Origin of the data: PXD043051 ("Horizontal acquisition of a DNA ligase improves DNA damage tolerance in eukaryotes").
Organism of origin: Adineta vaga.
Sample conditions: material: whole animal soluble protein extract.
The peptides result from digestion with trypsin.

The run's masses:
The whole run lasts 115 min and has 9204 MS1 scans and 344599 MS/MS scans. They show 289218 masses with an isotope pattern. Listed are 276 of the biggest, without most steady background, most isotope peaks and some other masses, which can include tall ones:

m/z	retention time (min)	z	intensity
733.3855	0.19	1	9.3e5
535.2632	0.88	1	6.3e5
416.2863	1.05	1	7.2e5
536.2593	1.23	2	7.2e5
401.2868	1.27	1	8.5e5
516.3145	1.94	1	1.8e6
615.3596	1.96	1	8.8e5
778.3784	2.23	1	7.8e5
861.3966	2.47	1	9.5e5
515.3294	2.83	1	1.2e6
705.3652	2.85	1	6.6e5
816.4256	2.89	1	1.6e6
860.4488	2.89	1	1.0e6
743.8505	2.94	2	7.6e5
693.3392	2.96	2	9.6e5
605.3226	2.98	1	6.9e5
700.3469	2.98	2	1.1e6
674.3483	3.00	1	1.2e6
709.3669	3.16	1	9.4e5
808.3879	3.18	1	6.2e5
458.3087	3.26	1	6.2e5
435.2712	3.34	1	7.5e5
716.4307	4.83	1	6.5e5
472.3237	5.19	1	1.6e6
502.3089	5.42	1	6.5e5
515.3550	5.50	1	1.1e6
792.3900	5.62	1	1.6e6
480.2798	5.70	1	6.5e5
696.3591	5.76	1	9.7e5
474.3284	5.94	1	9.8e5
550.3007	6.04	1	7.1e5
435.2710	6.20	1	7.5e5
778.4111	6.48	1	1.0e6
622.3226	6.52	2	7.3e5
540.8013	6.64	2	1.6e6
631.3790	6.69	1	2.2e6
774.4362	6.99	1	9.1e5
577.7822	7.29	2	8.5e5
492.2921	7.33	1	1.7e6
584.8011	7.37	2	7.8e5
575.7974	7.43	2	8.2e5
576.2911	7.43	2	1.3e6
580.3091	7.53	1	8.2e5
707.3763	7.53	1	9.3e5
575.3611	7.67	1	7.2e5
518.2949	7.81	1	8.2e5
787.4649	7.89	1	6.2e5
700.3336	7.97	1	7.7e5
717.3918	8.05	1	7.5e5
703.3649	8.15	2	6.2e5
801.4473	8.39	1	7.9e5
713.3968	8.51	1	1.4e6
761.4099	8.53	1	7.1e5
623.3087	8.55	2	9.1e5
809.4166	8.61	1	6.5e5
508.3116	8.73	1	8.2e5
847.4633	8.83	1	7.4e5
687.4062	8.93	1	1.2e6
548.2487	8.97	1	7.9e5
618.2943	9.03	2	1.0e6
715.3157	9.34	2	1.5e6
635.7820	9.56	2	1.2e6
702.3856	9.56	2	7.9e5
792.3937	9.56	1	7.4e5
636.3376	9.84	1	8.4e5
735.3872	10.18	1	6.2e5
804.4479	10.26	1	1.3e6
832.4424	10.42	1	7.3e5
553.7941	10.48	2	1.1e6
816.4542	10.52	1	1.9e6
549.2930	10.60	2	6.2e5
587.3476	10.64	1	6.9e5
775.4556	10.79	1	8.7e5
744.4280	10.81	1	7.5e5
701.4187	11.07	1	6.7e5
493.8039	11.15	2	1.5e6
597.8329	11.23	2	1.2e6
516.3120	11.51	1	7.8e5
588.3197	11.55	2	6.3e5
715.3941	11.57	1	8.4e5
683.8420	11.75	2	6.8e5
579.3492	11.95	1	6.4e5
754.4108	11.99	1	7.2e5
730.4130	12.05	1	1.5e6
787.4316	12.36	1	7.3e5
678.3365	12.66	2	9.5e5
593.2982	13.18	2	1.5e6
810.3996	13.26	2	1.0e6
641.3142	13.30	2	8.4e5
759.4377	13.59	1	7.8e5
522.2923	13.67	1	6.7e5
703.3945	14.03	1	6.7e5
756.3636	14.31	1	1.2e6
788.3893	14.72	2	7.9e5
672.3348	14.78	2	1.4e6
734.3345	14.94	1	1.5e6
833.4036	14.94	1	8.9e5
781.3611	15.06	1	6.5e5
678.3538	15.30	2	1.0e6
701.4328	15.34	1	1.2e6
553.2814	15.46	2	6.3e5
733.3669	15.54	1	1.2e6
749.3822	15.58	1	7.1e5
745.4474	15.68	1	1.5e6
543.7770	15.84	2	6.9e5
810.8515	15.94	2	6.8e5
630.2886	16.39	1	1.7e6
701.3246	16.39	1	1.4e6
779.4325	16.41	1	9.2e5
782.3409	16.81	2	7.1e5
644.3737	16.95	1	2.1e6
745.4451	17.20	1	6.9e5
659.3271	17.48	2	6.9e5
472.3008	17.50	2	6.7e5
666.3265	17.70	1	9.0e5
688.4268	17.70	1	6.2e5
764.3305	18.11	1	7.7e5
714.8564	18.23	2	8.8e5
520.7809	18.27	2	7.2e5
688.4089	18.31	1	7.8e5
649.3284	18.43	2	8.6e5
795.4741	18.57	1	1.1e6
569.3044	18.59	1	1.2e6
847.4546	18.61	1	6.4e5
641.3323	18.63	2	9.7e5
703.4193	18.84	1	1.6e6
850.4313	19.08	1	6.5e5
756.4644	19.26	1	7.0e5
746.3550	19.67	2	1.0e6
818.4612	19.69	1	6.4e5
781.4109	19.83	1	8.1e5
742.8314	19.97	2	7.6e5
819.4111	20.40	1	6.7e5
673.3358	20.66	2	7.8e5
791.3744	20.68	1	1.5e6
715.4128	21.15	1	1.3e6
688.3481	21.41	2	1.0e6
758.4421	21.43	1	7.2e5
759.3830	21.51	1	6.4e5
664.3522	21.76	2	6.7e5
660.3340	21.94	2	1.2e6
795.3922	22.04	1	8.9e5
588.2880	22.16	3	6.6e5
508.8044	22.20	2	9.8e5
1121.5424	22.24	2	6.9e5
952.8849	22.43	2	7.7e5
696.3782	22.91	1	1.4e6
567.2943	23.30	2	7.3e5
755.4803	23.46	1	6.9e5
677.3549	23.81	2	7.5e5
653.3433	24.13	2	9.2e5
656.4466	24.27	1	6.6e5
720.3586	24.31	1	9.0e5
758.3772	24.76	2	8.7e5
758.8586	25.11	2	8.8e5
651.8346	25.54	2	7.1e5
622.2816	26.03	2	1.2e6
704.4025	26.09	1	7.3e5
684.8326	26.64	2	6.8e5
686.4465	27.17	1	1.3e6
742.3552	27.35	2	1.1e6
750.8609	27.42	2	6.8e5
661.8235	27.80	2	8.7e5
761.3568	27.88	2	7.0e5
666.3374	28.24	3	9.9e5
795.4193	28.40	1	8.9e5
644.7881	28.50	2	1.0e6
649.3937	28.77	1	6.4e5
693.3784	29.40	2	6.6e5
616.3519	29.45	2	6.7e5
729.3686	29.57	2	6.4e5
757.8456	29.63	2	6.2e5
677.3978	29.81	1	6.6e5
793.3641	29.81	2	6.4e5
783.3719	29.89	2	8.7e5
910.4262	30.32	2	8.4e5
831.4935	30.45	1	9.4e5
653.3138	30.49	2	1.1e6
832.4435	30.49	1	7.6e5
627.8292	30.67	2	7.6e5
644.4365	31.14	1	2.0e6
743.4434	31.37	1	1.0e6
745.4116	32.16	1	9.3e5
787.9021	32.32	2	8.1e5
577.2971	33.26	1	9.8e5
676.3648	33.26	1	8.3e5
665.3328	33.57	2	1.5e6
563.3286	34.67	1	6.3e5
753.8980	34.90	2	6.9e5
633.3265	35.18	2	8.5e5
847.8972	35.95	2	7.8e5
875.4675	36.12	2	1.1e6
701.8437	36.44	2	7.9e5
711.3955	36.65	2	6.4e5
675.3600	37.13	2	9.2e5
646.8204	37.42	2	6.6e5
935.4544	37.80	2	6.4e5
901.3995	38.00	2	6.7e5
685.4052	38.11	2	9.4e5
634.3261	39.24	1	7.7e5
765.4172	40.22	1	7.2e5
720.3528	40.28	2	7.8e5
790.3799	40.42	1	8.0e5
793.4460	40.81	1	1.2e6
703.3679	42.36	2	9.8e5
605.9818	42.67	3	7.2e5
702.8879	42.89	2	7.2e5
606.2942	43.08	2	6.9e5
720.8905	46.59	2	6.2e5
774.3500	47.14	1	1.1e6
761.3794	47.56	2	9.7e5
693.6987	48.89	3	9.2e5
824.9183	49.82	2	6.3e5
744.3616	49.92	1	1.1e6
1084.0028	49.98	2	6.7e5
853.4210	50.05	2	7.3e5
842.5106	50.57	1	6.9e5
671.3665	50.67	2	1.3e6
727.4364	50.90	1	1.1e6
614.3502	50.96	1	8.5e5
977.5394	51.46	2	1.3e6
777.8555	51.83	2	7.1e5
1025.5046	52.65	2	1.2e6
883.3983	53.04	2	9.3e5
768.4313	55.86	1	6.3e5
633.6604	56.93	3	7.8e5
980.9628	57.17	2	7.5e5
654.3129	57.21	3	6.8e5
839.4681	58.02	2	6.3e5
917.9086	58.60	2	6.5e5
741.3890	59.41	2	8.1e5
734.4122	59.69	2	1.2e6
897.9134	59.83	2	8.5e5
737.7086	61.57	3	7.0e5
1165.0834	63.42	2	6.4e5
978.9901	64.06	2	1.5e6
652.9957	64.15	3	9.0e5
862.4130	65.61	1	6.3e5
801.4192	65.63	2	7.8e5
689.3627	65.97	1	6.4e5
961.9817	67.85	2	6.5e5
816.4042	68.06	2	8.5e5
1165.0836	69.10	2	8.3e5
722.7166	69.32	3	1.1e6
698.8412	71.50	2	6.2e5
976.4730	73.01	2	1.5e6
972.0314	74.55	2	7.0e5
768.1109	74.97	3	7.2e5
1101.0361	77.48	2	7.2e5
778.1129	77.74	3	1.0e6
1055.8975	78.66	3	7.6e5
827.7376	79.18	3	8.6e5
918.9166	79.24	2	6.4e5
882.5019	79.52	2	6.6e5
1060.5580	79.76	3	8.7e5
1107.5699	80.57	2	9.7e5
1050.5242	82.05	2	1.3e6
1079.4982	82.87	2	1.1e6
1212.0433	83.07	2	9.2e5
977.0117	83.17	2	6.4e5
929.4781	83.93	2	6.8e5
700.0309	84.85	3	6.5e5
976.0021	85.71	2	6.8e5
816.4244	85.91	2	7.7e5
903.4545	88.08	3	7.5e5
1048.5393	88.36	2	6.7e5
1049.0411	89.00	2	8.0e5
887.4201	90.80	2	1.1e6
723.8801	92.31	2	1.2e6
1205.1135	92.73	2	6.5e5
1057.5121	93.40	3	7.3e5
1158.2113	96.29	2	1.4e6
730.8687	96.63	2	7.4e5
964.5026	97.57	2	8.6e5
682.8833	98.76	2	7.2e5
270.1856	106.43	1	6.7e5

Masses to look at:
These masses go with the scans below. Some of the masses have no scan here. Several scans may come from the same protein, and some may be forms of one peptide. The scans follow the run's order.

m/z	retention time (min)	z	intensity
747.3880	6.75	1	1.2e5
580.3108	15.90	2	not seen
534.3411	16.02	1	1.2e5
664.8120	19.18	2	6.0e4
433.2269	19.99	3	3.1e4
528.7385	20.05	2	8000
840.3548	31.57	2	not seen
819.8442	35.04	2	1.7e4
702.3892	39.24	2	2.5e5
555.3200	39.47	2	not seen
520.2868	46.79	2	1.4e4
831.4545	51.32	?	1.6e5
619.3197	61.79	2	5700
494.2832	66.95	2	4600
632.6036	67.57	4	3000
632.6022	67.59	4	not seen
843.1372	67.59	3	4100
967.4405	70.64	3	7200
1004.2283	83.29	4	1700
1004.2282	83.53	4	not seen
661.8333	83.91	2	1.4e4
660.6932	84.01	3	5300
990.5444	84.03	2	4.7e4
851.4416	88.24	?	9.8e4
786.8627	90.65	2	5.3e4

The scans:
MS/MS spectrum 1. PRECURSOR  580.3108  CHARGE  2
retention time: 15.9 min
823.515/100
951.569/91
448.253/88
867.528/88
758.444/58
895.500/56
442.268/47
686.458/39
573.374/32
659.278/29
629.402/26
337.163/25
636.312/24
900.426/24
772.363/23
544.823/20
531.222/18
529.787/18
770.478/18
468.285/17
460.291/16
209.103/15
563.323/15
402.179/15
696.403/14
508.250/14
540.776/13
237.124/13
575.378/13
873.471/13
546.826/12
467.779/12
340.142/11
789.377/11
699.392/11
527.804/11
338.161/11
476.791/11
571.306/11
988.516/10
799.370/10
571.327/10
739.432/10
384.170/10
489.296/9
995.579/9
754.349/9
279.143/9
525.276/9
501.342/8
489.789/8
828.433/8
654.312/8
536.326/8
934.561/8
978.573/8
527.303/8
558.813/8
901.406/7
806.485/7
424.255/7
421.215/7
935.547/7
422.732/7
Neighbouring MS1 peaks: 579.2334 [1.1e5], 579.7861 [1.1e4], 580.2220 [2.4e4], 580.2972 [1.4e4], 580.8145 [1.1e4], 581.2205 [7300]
Peptide candidates: {"TYHEQIQIK": "99%"}
Interpreted peaks:
ion	m/z
a2	237.124
b3-H2O	384.170
b3	402.179
y7²⁺	448.253
y4	501.342
internal HEQI	508.250
y8²⁺	529.787
b4	531.222
precursor-H2O²⁺	571.306
y5	629.402
b5	659.278
b6-H2O	754.349
y6	758.444
b6	772.363
y7	895.500
b7	900.426
Further peaks fit a co-eluting peptide: AHQHLLTAIR, 2+, precursor 580.34. Ions: b2 209.103, b3 337.163, y4 460.291, y5 573.374, y6 686.458, y7 823.515

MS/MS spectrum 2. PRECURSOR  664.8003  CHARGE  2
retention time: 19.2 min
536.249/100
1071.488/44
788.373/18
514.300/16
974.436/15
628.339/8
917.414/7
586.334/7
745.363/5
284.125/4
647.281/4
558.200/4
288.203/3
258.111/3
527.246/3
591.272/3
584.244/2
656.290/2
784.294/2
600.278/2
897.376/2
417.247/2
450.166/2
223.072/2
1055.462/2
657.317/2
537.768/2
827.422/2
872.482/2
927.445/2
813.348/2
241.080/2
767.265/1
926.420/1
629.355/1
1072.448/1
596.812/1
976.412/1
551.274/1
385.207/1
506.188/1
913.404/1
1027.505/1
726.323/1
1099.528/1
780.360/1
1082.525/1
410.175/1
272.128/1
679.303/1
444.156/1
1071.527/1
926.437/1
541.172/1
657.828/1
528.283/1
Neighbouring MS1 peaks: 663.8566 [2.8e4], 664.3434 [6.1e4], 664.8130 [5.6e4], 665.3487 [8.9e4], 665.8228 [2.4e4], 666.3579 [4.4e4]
Peptide candidates: {"EQPGEC[+57.0215]NPELR": "99%"}
Interpreted peaks:
ion	m/z
b2-NH3	241.080
b2	258.111
internal PGE	284.125
y2	288.203
y3	417.247
internal PGEC[+57.0215]	444.156
y4	514.300
y9-H2O²⁺	527.246
y9²⁺	536.249
internal PGEC[+57.0215]N	558.200
y10-H2O²⁺	591.272
y10²⁺	600.278
y5	628.339
precursor-NH3²⁺	656.290
y6	788.373
y7	917.414
y8	974.436
y9	1071.488

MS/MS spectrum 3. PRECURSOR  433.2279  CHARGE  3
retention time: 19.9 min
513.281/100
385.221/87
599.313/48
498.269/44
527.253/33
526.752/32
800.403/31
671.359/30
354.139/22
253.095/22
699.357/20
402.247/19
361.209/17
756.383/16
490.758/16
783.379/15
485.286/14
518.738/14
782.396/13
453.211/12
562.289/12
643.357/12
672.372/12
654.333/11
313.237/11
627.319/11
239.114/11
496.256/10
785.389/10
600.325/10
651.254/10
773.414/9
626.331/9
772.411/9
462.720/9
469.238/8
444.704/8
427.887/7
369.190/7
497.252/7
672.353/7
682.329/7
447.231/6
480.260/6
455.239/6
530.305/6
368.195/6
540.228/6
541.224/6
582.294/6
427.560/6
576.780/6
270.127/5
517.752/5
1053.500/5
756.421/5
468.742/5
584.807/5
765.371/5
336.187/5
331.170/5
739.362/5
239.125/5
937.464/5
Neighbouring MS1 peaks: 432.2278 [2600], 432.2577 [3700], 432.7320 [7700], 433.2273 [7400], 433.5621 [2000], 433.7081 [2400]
Peptide candidates: {"RLDQWTHDVK": "75%", "anything else": "25%"}
Interpreted peaks:
ion	m/z
internal TH	239.114
internal HD	253.095
internal THD	354.139
y3	361.209
b3-NH3	368.195
b3	385.221
internal THDV	453.211
b7²⁺	469.238
y4-H2O	480.260
a4	485.286
b4-NH3	496.256
y4	498.269
b4	513.281
b8-H2O²⁺	517.752
b8²⁺	526.752
b8²⁺ 13C	527.253
y9-H2O²⁺	562.289
y5-NH3	582.294
y5	599.313
b5-NH3	682.329
b5	699.357
a6	772.411
b6-H2O	782.396
b6-NH3	783.379
y6	785.389
b6	800.403
b7	937.464

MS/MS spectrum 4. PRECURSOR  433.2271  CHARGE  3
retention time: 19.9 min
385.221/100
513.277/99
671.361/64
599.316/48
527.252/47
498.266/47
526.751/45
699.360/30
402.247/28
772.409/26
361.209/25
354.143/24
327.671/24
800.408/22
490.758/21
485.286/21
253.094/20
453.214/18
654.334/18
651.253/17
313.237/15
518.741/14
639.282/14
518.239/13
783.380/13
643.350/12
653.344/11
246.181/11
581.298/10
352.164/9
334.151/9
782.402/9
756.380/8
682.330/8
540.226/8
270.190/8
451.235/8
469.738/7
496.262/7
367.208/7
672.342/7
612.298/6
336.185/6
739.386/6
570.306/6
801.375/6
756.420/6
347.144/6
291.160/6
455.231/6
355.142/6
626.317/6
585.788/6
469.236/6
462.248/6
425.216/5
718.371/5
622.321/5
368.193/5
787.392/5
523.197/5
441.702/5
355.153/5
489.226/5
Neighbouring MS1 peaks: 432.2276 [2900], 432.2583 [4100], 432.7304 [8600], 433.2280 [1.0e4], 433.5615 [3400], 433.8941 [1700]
Peptide candidates: {"RLDQWTHDVK": "75%", "anything else": "25%"}
Interpreted peaks:
ion	m/z
y2	246.181
internal HD	253.094
b2	270.190
y5-H2O²⁺	291.160
internal HDV	352.164
internal THD	354.143
y3	361.209
b3-H2O	367.208
b3-NH3	368.193
b3	385.221
b7²⁺	469.236
a4	485.286
y4	498.266
b4	513.277
b8-NH3²⁺	518.239
b8-NH3²⁺ 13C	518.741
b8²⁺	526.751
b8²⁺ 13C	527.252
y5-H2O	581.298
y5	599.316
a5	671.361
b5-NH3	682.330
b5	699.360
a6	772.409
b6-H2O	782.402
b6-NH3	783.380
b6	800.408

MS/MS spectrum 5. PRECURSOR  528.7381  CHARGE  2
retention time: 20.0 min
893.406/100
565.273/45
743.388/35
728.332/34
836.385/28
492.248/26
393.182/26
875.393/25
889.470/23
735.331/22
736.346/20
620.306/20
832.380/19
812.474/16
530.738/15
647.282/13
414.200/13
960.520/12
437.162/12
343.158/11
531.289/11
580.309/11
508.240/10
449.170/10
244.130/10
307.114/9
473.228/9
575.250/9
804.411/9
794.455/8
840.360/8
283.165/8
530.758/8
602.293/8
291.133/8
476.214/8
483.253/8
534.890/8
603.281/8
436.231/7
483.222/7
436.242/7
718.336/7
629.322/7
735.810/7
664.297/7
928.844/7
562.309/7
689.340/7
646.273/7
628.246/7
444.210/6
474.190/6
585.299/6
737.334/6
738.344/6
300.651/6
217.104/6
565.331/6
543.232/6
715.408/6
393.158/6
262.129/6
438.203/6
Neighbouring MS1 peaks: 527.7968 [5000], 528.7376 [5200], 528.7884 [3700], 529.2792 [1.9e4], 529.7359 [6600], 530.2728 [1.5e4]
Peptide candidates: {"YGSEQVMDK": "85%", "anything else": "15%"}
Interpreted peaks:
ion	m/z
y2-H2O	244.130
y3	393.182
b4	437.162
y8-H2O²⁺	438.203
internal SEQV	444.210
y4	492.248
y5-H2O	602.293
y5-NH3	603.281
y5	620.306
b6-H2O	646.273
b6	664.297
y7	836.385
y8-H2O	875.393
y8	893.406

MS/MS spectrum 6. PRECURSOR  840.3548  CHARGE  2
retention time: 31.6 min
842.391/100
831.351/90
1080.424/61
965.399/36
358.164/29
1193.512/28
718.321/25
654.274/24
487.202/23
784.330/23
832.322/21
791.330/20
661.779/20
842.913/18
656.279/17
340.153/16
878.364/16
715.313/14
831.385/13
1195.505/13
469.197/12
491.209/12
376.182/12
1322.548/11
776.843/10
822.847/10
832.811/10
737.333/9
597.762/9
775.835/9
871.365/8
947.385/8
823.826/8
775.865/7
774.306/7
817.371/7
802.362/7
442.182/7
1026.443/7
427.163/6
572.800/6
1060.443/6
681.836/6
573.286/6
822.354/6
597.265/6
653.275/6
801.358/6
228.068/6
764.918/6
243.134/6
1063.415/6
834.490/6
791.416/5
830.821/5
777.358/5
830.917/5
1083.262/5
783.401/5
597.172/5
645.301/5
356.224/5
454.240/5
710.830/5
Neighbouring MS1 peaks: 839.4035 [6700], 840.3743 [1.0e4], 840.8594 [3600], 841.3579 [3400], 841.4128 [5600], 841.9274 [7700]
Peptide candidates: {"EDLELDSSHYDNDK": "99%"}
Interpreted peaks:
ion	m/z
internal LE	243.134
b3-H2O	340.153
b3	358.164
y3	376.182
b4-H2O	469.197
b4	487.202
y4	491.209
y10²⁺	597.265
y11-NH3²⁺	653.275
y5	654.274
y11²⁺	661.779
b6	715.313
y12²⁺	718.321
y6-NH3	774.306
y13²⁺	775.835
b7-H2O	784.330
y6	791.330
b7	802.362
precursor-H2O²⁺	831.351
b8-H2O	871.365
y7	878.364
y8-H2O	947.385
y8	965.399
b9	1026.443
y9-NH3	1063.415
y9	1080.424
y10	1193.512
y11	1322.548

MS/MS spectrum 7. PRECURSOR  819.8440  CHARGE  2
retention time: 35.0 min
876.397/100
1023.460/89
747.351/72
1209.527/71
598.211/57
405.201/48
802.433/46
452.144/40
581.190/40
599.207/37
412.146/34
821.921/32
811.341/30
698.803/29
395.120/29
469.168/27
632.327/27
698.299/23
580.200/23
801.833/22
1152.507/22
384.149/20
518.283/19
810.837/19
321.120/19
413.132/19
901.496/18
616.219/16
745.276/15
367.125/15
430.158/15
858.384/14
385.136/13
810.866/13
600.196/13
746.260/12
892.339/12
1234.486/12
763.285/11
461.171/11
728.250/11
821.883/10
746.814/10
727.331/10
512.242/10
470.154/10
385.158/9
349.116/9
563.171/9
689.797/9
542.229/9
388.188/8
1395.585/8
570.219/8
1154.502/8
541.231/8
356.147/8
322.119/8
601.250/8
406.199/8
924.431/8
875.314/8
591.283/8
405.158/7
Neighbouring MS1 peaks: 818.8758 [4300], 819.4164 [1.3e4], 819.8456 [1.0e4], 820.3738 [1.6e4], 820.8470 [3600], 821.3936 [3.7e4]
Peptide candidates: {"ENGEGEFEDNIEEK": "99%"}
Interpreted peaks:
ion	m/z
y3	405.201
b4-H2O	412.146
b4-NH3	413.132
b4	430.158
b5-H2O	469.168
b5-NH3	470.154
y8²⁺	512.242
y4	518.283
b6-H2O	598.211
b6	616.219
y5	632.327
y12²⁺	698.299
y12²⁺ 13C	698.803
b7-H2O	745.276
b7-NH3	746.260
y13-NH3²⁺	746.814
y6	747.351
b7	763.285
precursor-H2O²⁺	810.837
precursor-NH3²⁺	811.341
y7-H2O	858.384
b8-NH3	875.314
y7	876.397
b8	892.339
y8	1023.460
y9	1152.507
y10	1209.527
b11	1234.486
y12	1395.585

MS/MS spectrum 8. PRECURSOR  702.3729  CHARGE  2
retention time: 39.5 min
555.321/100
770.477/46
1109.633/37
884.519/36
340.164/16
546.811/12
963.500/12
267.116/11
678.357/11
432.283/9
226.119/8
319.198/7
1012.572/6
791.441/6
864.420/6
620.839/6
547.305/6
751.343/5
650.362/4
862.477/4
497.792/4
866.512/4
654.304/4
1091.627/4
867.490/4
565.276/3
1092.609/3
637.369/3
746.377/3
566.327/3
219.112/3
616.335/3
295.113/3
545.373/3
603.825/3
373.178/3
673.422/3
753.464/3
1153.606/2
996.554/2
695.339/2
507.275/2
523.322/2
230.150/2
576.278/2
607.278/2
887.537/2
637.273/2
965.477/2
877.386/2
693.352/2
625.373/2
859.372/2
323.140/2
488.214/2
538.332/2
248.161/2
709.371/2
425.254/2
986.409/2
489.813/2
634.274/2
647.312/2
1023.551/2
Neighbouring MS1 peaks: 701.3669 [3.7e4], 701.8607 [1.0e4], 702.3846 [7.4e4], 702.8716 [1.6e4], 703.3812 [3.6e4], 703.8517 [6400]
Peptide candidates: {"YMPQNPQIIATK": "99%"}
Interpreted peaks:
ion	m/z
internal PQ	226.119
y2-H2O	230.150
y2	248.161
a2	267.116
b2	295.113
y3	319.198
internal PQN	340.164
y4	432.283
y9-H2O²⁺	497.792
internal PQIIA	523.322
y5	545.373
y10-NH3²⁺	546.811
y10²⁺	555.321
internal PQNPQ	565.276
y11²⁺	620.839
b5	634.274
y6	673.422
internal PQNPQI	678.357
y7	770.477
b7	859.372
y8-H2O	866.512
y8-NH3	867.490
y8	884.519
y9	1012.572
y10-H2O	1091.627
y10-NH3	1092.609
y10	1109.633

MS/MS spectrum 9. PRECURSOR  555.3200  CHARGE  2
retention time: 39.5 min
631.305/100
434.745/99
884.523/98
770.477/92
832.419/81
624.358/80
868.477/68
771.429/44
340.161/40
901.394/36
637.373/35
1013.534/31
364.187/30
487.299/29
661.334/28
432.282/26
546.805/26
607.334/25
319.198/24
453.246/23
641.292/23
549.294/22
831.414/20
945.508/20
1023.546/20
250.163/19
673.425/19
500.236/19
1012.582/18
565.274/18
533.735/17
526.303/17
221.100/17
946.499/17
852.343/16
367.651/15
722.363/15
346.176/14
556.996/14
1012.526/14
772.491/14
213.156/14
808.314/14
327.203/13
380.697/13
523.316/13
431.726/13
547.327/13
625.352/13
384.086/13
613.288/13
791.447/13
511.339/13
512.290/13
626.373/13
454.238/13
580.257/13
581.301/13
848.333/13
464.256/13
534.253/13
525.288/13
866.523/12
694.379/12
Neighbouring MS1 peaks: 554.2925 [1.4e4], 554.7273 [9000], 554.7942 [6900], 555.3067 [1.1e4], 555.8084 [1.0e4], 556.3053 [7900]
Against scan 8, the neutral mass is about 294.11 Da lighter. Recurring here: scan 8's y3, y4, y6, y7, y8 and y9. Moved by the same mass: that scan's b5 to 340.161 (b3 here), b7 to 565.274 (b5 here).
Peptide candidates: {"PQNPQIIATK": "99%"}
Interpreted peaks:
ion	m/z
y3	319.198
b3	340.161
y4	432.282
internal NPQI	453.246
precursor-NH3²⁺	546.805
b5	565.274
b6-NH3	661.334
y6	673.425
y7	770.477
b7	791.447
y8	884.523
b9-H2O	945.508
b9-NH3	946.499
y9	1012.582

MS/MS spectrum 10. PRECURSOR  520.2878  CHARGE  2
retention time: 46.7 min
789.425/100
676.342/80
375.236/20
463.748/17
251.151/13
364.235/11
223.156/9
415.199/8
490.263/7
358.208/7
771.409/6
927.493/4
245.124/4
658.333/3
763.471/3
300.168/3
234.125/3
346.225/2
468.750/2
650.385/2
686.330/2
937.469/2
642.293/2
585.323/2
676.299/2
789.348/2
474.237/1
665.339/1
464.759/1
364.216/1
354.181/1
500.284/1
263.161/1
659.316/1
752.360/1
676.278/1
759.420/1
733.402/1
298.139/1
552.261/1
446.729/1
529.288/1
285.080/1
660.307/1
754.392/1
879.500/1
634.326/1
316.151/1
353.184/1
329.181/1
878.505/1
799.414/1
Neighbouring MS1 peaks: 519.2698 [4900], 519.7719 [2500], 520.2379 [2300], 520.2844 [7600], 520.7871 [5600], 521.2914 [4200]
Peptide candidates: {"LHIWDLSR": "99%"}
Interpreted peaks:
ion	m/z
a2	223.156
y2-NH3	245.124
b2	251.151
internal DLS-H2O	298.139
internal DLS	316.151
b3-H2O	346.225
y3-NH3	358.208
b3	364.235
y3	375.236
internal IWD	415.199
y7²⁺	463.748
y4	490.263
internal HIWD	552.261
y5-H2O	658.333
y5-NH3	659.316
b5	665.339
y5	676.342
y6-H2O	771.409
y6	789.425

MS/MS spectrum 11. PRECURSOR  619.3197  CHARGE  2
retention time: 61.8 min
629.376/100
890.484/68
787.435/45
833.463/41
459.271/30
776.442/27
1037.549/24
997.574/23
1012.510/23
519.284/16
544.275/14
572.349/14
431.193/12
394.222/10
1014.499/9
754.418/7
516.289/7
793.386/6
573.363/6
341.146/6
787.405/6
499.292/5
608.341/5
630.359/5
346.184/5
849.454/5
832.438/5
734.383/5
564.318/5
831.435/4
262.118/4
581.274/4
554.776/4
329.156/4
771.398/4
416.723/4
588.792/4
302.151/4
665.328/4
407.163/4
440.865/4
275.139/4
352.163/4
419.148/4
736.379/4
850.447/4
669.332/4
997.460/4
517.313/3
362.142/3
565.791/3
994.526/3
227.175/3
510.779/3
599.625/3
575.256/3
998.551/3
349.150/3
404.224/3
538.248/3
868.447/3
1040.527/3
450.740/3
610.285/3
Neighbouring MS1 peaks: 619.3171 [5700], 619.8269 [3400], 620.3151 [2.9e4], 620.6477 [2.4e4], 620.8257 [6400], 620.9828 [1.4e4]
Peptide candidates: {"AEFGGFGLINGR": "99%"}
Interpreted peaks:
ion	m/z
internal LI	227.175
internal FGG	262.118
y3-NH3	329.156
y3	346.184
y4	459.271
y10²⁺	519.284
y5	572.349
y6	629.376
y7	776.442
y8	833.463
y9	890.484
y10	1037.549

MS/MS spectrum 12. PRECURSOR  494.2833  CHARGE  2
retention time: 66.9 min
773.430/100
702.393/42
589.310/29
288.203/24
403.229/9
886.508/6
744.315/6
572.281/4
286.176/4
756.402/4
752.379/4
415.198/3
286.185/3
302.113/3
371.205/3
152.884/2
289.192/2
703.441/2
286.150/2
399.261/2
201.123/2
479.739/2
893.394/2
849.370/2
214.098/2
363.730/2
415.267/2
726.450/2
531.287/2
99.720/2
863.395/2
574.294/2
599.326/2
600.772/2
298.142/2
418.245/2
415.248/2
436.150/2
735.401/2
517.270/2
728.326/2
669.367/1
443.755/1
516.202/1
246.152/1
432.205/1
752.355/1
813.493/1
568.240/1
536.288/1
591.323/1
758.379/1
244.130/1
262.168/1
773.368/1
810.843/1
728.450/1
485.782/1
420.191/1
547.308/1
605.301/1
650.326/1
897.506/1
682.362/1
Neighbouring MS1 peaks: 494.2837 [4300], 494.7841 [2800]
Peptide candidates: {"TLALWDLR": "99%"}
Interpreted peaks:
ion	m/z
y4-H2O²⁺	286.150
b3	286.176
y2	288.203
internal WD	302.113
internal ALW	371.205
b4	399.261
y3	403.229
internal LWD	415.198
y7²⁺	443.755
y4-NH3	572.281
y4	589.310
b6-H2O	682.362
y5	702.393
y6-NH3	756.402
y6	773.430
y7	886.508

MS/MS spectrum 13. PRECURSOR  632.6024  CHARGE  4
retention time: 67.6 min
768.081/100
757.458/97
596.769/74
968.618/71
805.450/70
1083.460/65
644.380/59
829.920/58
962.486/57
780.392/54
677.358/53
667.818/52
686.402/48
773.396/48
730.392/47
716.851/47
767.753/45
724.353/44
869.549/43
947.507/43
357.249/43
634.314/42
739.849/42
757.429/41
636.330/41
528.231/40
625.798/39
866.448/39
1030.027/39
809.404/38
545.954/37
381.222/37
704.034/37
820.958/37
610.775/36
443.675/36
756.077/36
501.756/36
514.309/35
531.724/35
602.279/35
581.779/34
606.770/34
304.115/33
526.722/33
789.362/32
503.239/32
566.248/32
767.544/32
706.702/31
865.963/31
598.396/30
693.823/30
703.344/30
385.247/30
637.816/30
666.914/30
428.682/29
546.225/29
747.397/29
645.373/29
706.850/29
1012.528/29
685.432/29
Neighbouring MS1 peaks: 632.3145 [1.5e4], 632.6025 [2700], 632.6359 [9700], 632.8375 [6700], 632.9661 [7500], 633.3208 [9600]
Peptide candidates: {"LILGTHTSDEQNHLVIASIQLPK": "90%"}
Interpreted peaks:
ion	m/z
y3	357.249
y5	598.396
y12²⁺	666.914
y18³⁺	677.358
y6	685.432
y21³⁺	767.753
y21³⁺ 13C	768.081
b14²⁺	780.392
y22³⁺	805.450
b15²⁺	829.920
y8	869.549
y9	968.618

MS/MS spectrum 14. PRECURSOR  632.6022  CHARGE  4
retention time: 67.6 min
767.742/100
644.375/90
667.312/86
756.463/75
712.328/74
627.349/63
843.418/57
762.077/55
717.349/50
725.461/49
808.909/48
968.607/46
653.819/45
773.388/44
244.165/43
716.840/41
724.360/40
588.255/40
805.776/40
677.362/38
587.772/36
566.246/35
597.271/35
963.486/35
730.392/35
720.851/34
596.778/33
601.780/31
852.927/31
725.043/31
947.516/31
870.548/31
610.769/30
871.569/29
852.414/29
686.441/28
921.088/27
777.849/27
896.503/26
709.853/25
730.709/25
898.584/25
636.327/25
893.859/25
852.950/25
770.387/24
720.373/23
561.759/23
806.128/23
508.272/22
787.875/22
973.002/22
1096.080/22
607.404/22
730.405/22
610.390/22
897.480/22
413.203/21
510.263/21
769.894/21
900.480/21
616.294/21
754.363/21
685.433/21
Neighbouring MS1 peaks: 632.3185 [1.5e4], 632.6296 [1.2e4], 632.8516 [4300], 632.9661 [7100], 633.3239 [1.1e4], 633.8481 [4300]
Same precursor as scan 13 and at about the same time. Recurring here: that scan's y6, y9, y18³⁺ and y21³⁺.
Peptide candidates: {"LILGTHTSDEQNHLVIASIQLPK": "90%"}
Interpreted peaks:
ion	m/z
y2	244.165
y18³⁺	677.362
y6	685.433
y7	756.463
b21³⁺	762.077
y21³⁺	767.742
y9	968.607

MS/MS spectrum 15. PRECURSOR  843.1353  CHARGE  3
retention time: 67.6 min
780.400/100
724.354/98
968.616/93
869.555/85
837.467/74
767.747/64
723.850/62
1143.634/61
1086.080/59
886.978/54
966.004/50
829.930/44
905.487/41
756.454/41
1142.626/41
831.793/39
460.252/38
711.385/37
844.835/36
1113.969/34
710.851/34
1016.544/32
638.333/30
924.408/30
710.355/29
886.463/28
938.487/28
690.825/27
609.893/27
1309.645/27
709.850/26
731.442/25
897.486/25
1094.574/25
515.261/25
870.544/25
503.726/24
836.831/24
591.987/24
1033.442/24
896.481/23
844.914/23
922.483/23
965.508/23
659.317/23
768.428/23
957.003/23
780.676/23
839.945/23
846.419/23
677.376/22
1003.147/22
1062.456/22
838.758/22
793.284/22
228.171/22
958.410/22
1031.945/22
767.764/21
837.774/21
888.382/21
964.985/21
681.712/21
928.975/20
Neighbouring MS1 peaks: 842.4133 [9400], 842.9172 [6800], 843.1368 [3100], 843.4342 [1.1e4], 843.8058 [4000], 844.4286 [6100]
The same neutral mass as scan 13, at another charge and at about the same time. Shared peaks include scan 13's b14²⁺, b15²⁺, y8, y9 and y21³⁺.
Peptide candidates: {"LILGTHTSDEQNHLVIASIQLPK": "99%"}
Interpreted peaks:
ion	m/z
y11²⁺	609.893
b13²⁺	723.850
b13²⁺ 13C	724.354
y7	756.454
y21³⁺	767.747
b14²⁺	780.400
b15²⁺	829.930
precursor-NH3³⁺	837.467
y8	869.555
b16²⁺	886.463
y16²⁺	896.481
b9	938.487
b18-NH3²⁺	957.003
b18²⁺	965.508
b18²⁺ 13C	966.004
y9	968.616
b20²⁺	1086.080
y20²⁺	1094.574
b21²⁺	1142.626
b12	1309.645

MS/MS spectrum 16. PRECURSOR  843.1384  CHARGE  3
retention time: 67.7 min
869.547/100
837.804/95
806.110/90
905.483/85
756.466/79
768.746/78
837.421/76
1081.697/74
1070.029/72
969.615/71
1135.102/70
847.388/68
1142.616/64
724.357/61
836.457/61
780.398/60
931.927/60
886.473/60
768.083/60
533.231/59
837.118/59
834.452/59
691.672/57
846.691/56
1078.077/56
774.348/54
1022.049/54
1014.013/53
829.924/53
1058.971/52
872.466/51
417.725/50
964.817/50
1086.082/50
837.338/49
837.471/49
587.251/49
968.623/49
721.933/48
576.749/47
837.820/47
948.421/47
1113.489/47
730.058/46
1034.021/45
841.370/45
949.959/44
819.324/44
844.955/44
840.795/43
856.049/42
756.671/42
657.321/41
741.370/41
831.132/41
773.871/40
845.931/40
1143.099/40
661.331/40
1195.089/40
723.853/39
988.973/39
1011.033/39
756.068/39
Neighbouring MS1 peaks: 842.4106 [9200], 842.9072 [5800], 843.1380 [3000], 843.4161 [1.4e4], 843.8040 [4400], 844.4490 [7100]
Same precursor as scan 15 and at about the same time. Recurring here: scan 15's b14²⁺, b15²⁺, b16²⁺, b20²⁺, b21²⁺, y7, y8 and y9.
Peptide candidates: {"LILGTHTSDEQNHLVIASIQLPK": "90%"}
Interpreted peaks:
ion	m/z
y13-H2O²⁺	721.933
b13²⁺	723.853
b13²⁺ 13C	724.357
y7	756.466
b14²⁺	780.398
b15²⁺	829.924
precursor-H2O³⁺	837.118
precursor-NH3³⁺	837.471
precursor-NH3³⁺ 13C	837.804
y8	869.547
b16²⁺	886.473
y9	968.623
b19²⁺	1022.049
y10	1081.697
b20²⁺	1086.082
b21²⁺	1142.616

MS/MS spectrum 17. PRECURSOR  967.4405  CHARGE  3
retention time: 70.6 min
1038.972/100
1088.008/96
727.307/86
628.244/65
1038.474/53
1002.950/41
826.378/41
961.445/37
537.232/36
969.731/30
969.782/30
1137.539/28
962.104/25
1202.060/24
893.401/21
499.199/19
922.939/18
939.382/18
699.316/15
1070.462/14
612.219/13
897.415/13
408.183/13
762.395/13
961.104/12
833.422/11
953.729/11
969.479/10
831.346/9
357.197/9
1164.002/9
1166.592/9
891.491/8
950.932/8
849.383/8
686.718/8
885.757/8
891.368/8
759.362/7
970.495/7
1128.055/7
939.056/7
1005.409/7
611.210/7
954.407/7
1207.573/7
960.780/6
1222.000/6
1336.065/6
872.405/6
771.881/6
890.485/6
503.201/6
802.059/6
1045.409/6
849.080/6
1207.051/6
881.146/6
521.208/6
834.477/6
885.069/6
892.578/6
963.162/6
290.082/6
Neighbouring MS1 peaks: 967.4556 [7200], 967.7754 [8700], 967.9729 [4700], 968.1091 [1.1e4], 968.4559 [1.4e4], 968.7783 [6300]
Peptide candidates: {"EDLELDSSHYDN[+0.9840]DKAEFGGFGLINGR at M+1": "45%", "GAQKENGEGEFEDNIEEKTINEEYK": "10%", "anything else": "45%"}
Interpreted peaks for the first candidate:
ion	m/z
y9	890.485
y9 13C	891.491
precursor-H2O³⁺	961.104
precursor-NH3³⁺	961.445
b17²⁺	1005.409
y11	1166.592
y22²⁺	1207.051

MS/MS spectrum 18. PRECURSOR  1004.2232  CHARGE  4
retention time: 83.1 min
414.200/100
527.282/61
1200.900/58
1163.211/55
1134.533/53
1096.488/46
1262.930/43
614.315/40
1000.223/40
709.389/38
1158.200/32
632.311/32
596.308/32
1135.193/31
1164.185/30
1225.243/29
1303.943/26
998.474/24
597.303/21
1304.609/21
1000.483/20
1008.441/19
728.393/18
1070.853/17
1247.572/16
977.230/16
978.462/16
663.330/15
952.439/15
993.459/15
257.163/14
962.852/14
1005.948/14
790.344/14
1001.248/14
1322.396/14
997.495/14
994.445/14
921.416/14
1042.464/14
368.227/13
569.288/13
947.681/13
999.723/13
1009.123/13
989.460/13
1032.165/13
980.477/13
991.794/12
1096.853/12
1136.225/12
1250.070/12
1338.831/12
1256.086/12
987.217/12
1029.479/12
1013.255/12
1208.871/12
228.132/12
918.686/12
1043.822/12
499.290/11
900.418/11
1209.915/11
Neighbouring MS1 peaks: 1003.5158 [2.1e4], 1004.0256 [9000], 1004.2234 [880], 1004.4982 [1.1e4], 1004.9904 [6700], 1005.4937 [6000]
Peptide candidates: {"NLDALSIYTGHTMVVEDVAWHC[+57.0215]THPTIFGSVGDDQK": "60%", "anything else": "40%"}
Interpreted peaks:
ion	m/z
b2	228.132
y2-H2O	257.163
b4	414.200
a5	499.290
b5	527.282
b6-H2O	596.308
b6	614.315
y12²⁺	632.311
b7-H2O	709.389
y33⁴⁺	918.686
y9	952.439
y26³⁺	989.460
precursor-H2O⁴⁺	999.723
y29³⁺	1096.488
y31³⁺	1163.211
y32³⁺	1200.900
y34³⁺	1262.930

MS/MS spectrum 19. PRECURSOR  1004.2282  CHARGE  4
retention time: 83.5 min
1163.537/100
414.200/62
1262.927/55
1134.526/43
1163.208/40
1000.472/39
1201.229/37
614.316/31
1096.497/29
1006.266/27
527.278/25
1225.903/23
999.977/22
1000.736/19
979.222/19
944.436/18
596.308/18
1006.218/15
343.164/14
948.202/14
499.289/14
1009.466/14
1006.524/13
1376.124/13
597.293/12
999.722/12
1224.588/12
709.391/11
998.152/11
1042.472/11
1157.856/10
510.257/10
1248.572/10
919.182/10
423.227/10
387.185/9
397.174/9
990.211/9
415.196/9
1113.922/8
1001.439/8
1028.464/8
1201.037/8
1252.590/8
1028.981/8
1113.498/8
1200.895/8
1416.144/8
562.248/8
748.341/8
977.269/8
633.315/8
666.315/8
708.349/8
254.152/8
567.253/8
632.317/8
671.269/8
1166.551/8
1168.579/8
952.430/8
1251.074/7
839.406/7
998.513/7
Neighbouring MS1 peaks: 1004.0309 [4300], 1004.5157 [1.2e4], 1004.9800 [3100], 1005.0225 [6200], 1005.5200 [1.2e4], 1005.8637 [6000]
Peptide candidates: {"NLDALSIYTGHTMVVEDVAWHC[+57.0215]THPTIFGSVGDDQK": "90%"}
Interpreted peaks:
ion	m/z
b3	343.164
internal DALS	387.185
b4-NH3	397.174
b4	414.200
a5	499.289
b5-NH3	510.257
b5	527.278
y5	562.248
b6-H2O	596.308
b6-NH3	597.293
b6	614.316
y12²⁺	632.317
b7-H2O	709.391
y7	748.341
y9	952.430
precursor-H2O⁴⁺	999.722
precursor-NH3⁴⁺	999.977
y18²⁺	1028.464
y29³⁺	1096.497
y31³⁺	1163.208
y31³⁺ 13C	1163.537
y11	1166.551
b11-NH3	1168.579
y32³⁺	1200.895
y33³⁺	1224.588
b22-NH3²⁺	1248.572
y34³⁺	1262.927
b24²⁺	1376.124
b25-NH3²⁺	1416.144

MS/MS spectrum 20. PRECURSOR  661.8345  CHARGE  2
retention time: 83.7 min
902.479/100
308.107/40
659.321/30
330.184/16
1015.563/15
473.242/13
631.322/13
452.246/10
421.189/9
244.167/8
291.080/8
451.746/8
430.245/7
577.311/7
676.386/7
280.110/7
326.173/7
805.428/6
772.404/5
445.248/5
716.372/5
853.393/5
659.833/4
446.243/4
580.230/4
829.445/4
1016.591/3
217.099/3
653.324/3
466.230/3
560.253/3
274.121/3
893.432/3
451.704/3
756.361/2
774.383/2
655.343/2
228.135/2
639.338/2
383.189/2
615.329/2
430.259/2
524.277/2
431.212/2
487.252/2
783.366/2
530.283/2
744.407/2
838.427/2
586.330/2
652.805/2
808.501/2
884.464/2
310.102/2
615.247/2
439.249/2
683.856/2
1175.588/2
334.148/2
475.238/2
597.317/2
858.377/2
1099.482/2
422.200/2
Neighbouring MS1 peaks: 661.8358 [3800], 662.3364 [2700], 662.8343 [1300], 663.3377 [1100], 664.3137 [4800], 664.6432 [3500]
Peptide candidates: {"FC[+57.0215]IPEVFWPK": "99%"}
Interpreted peaks:
ion	m/z
y2	244.167
internal C[+57.0215]I	274.121
a2	280.110
b2	308.107
internal PEV	326.173
y5-NH3²⁺	330.184
b3	421.189
y3	430.245
y7²⁺	451.746
internal PEVF	473.242
y4	577.311
precursor-NH3²⁺	653.324
internal PEVFW	659.321
y5	676.386
y6	805.428
y7-H2O	884.464
b7	893.432
y7	902.479
y8	1015.563
y9	1175.588

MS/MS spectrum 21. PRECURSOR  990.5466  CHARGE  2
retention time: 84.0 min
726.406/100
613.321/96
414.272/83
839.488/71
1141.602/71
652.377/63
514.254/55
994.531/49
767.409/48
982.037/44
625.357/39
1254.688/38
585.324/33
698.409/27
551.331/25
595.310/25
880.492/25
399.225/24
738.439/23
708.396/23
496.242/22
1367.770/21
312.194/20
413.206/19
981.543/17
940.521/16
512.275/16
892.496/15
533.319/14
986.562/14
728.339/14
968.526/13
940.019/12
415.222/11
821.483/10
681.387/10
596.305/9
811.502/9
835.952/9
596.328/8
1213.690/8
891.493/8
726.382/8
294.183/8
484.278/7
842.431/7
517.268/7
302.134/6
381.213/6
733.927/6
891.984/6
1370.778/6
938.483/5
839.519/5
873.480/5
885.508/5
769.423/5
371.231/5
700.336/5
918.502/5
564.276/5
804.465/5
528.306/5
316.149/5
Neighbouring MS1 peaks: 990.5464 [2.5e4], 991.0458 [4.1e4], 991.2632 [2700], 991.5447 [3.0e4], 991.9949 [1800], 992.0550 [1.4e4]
Peptide candidates: {"TPLSDVLIFNIDTHPLGK": "99%"}
Interpreted peaks:
ion	m/z
b3-H2O	294.183
internal SDV	302.134
b3	312.194
internal LSD	316.149
a4	371.231
b4-H2O	381.213
b4	399.225
internal PLSD	413.206
y4	414.272
internal LSDV	415.222
b5-H2O	496.242
internal PLSDV	512.275
b5	514.254
y5	551.331
a6	585.324
b6-H2O	595.310
b6	613.321
internal PLSDVL	625.357
y6	652.377
a7	698.409
b7-H2O	708.396
b7	726.406
y13²⁺	733.927
y7	767.409
b8-H2O	821.483
b8	839.488
y8	880.492
y16²⁺	891.493
y17²⁺	940.019
y17²⁺ 13C	940.521
precursor-H2O²⁺	981.543
precursor-NH3²⁺	982.037
b9	986.562
y9	994.531
y10	1141.602
b11	1213.690
y11	1254.688
y12	1367.770

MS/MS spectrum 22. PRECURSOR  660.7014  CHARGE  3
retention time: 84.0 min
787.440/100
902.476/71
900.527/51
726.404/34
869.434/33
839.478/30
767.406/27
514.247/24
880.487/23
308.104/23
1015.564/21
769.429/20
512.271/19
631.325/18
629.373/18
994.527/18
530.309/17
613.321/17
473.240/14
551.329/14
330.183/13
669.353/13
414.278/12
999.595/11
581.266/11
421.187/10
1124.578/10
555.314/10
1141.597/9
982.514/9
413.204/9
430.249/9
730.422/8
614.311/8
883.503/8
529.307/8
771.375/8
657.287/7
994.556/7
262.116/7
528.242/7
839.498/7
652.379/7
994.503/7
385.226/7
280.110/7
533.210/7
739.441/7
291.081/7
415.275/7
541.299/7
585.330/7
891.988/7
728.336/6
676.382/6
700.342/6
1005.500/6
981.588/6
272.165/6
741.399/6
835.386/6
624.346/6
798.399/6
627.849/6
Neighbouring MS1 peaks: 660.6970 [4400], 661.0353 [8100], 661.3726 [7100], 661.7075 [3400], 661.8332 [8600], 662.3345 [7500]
Same neutral mass as scan 21, at another charge and at about the same time. Shared peaks include that scan's b8, y4, y5, y6, y7, y8, y9 and y10.
Peptide candidates: {"TPLSDVLIFNIDTHPLGK": "99%"}
Interpreted peaks:
ion	m/z
internal PLSD	413.204
y4	414.278
internal PLSDV	512.271
b5	514.247
y5	551.329
b6	613.321
y11²⁺	627.849
y6	652.379
b7	726.404
y7	767.406
b8	839.478
y8	880.487
y9	994.527
y10-NH3	1124.578
y10	1141.597
Further peaks fit a co-eluting peptide: LVDNLNAEIVLGTVQNIR, 3+, precursor 661.04. Ions: y4 530.309, b5 555.314, y5 629.373, b6 669.353, y6 730.422, y7 787.440, b8 869.434, y8 900.527, b9 982.514, y9 999.595

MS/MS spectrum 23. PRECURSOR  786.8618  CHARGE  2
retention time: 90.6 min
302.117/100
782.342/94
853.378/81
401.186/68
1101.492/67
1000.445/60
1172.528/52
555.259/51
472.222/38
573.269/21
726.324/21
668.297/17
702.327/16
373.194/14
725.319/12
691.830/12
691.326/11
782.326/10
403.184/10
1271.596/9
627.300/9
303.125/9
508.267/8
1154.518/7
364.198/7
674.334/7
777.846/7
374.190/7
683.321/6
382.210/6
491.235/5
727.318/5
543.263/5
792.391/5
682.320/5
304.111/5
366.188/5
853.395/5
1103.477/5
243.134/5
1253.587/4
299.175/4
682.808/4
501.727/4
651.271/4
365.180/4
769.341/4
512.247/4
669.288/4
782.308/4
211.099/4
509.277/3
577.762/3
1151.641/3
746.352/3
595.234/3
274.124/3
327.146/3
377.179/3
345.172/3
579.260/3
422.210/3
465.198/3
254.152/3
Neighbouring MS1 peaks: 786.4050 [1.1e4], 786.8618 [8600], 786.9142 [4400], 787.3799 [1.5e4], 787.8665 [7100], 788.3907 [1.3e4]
Peptide candidates: {"[+42.0106]-MQVATFAGGC[+57.0215]FWR": "99%"}
Interpreted peaks:
ion	m/z
a2	274.124
b2	302.117
a3	373.194
internal TFAG	377.179
b3	401.186
b4	472.222
y3-NH3	491.235
y3	508.267
b5-H2O	555.259
b5	573.269
y10-H2O²⁺	577.762
y11-H2O²⁺	627.300
y4-NH3	651.271
y4	668.297
y12-H2O²⁺	691.326
y12-H2O²⁺ 13C	691.830
b6-H2O	702.327
y5	725.319
precursor-H2O²⁺	777.846
y6	782.342
y7	853.378
y8	1000.445
y9	1101.492
y10-H2O	1154.518
y10	1172.528
y11-H2O	1253.587
y11	1271.596

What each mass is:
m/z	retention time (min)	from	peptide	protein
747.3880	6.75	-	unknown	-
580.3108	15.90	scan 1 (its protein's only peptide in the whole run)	TYHEQIQIK	MIT domain-containing protein (A0A814ZCA0) (rests on one peptide)
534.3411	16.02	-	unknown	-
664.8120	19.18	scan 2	EQPGEC[+57.0215]NPELR	Histone-binding protein RBBP4-like N-terminal domain-containing protein (A0A813PG51)
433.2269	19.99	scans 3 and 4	RLDQWTHDVK (uncertain)	-
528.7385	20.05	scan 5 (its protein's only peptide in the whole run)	YGSEQVMDK	Uncharacterized protein (A0A814PB02) (rests on one peptide)
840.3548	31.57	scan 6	EDLELDSSHYDNDK	Histone-binding protein RBBP4-like N-terminal domain-containing protein (A0A813PG51)
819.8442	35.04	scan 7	ENGEGEFEDNIEEK	Histone-binding protein RBBP4-like N-terminal domain-containing protein (A0A813PG51)
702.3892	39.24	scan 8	YMPQNPQIIATK	Histone-binding protein RBBP4-like N-terminal domain-containing protein (A0A813PG51)
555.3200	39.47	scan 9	PQNPQIIATK	Histone-binding protein RBBP4-like N-terminal domain-containing protein (A0A813PG51)
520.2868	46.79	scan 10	LHIWDLSR	Histone-binding protein RBBP4-like N-terminal domain-containing protein (A0A813PG51)
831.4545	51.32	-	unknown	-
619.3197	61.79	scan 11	AEFGGFGLINGR	Histone-binding protein RBBP4-like N-terminal domain-containing protein (A0A813PG51)
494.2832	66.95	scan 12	TLALWDLR	Histone-binding protein RBBP4-like N-terminal domain-containing protein (A0A813PG51)
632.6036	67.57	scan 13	LILGTHTSDEQNHLVIASIQLPK	Histone-binding protein RBBP4-like N-terminal domain-containing protein (A0A813PG51)
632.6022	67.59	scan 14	LILGTHTSDEQNHLVIASIQLPK	Histone-binding protein RBBP4-like N-terminal domain-containing protein (A0A813PG51)
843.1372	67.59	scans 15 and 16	LILGTHTSDEQNHLVIASIQLPK	Histone-binding protein RBBP4-like N-terminal domain-containing protein (A0A813PG51)
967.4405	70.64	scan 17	EDLELDSSHYDN[+0.9840]DKAEFGGFGLINGR at M+1 (only a guess)	Histone-binding protein RBBP4-like N-terminal domain-containing protein (A0A813PG51), if the peptide is right
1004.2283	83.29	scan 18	NLDALSIYTGHTMVVEDVAWHC[+57.0215]THPTIFGSVGDDQK (uncertain)	Histone-binding protein RBBP4-like N-terminal domain-containing protein (A0A813PG51), if the peptide is right
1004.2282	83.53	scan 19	NLDALSIYTGHTMVVEDVAWHC[+57.0215]THPTIFGSVGDDQK	Histone-binding protein RBBP4-like N-terminal domain-containing protein (A0A813PG51)
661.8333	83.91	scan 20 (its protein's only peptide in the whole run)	FC[+57.0215]IPEVFWPK	alanine transaminase (A0A814GJX0) (rests on one peptide)
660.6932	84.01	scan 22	TPLSDVLIFNIDTHPLGK	a variant or close relative of Histone-binding protein RBBP4-like N-terminal domain-containing protein (A0A813PG51)
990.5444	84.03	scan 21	TPLSDVLIFNIDTHPLGK	a variant or close relative of Histone-binding protein RBBP4-like N-terminal domain-containing protein (A0A813PG51)
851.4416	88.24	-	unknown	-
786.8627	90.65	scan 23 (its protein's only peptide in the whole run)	[+42.0106]-MQVATFAGGC[+57.0215]FWR	peptide-methionine (S)-S-oxide reductase (A0A815VSK2) (rests on one peptide)

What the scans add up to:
- Scans 2, 6, 7, 8, 9, 10, 11, 12, 13, 14, 15, 16, 19, 21 and 22: 11 peptides of Histone-binding protein RBBP4-like N-terminal domain-containing protein (EDS130_LOCUS2476, A0A813PG51, Adineta ricciae) or of its close relatives. Scans 17 and 18 may belong here too.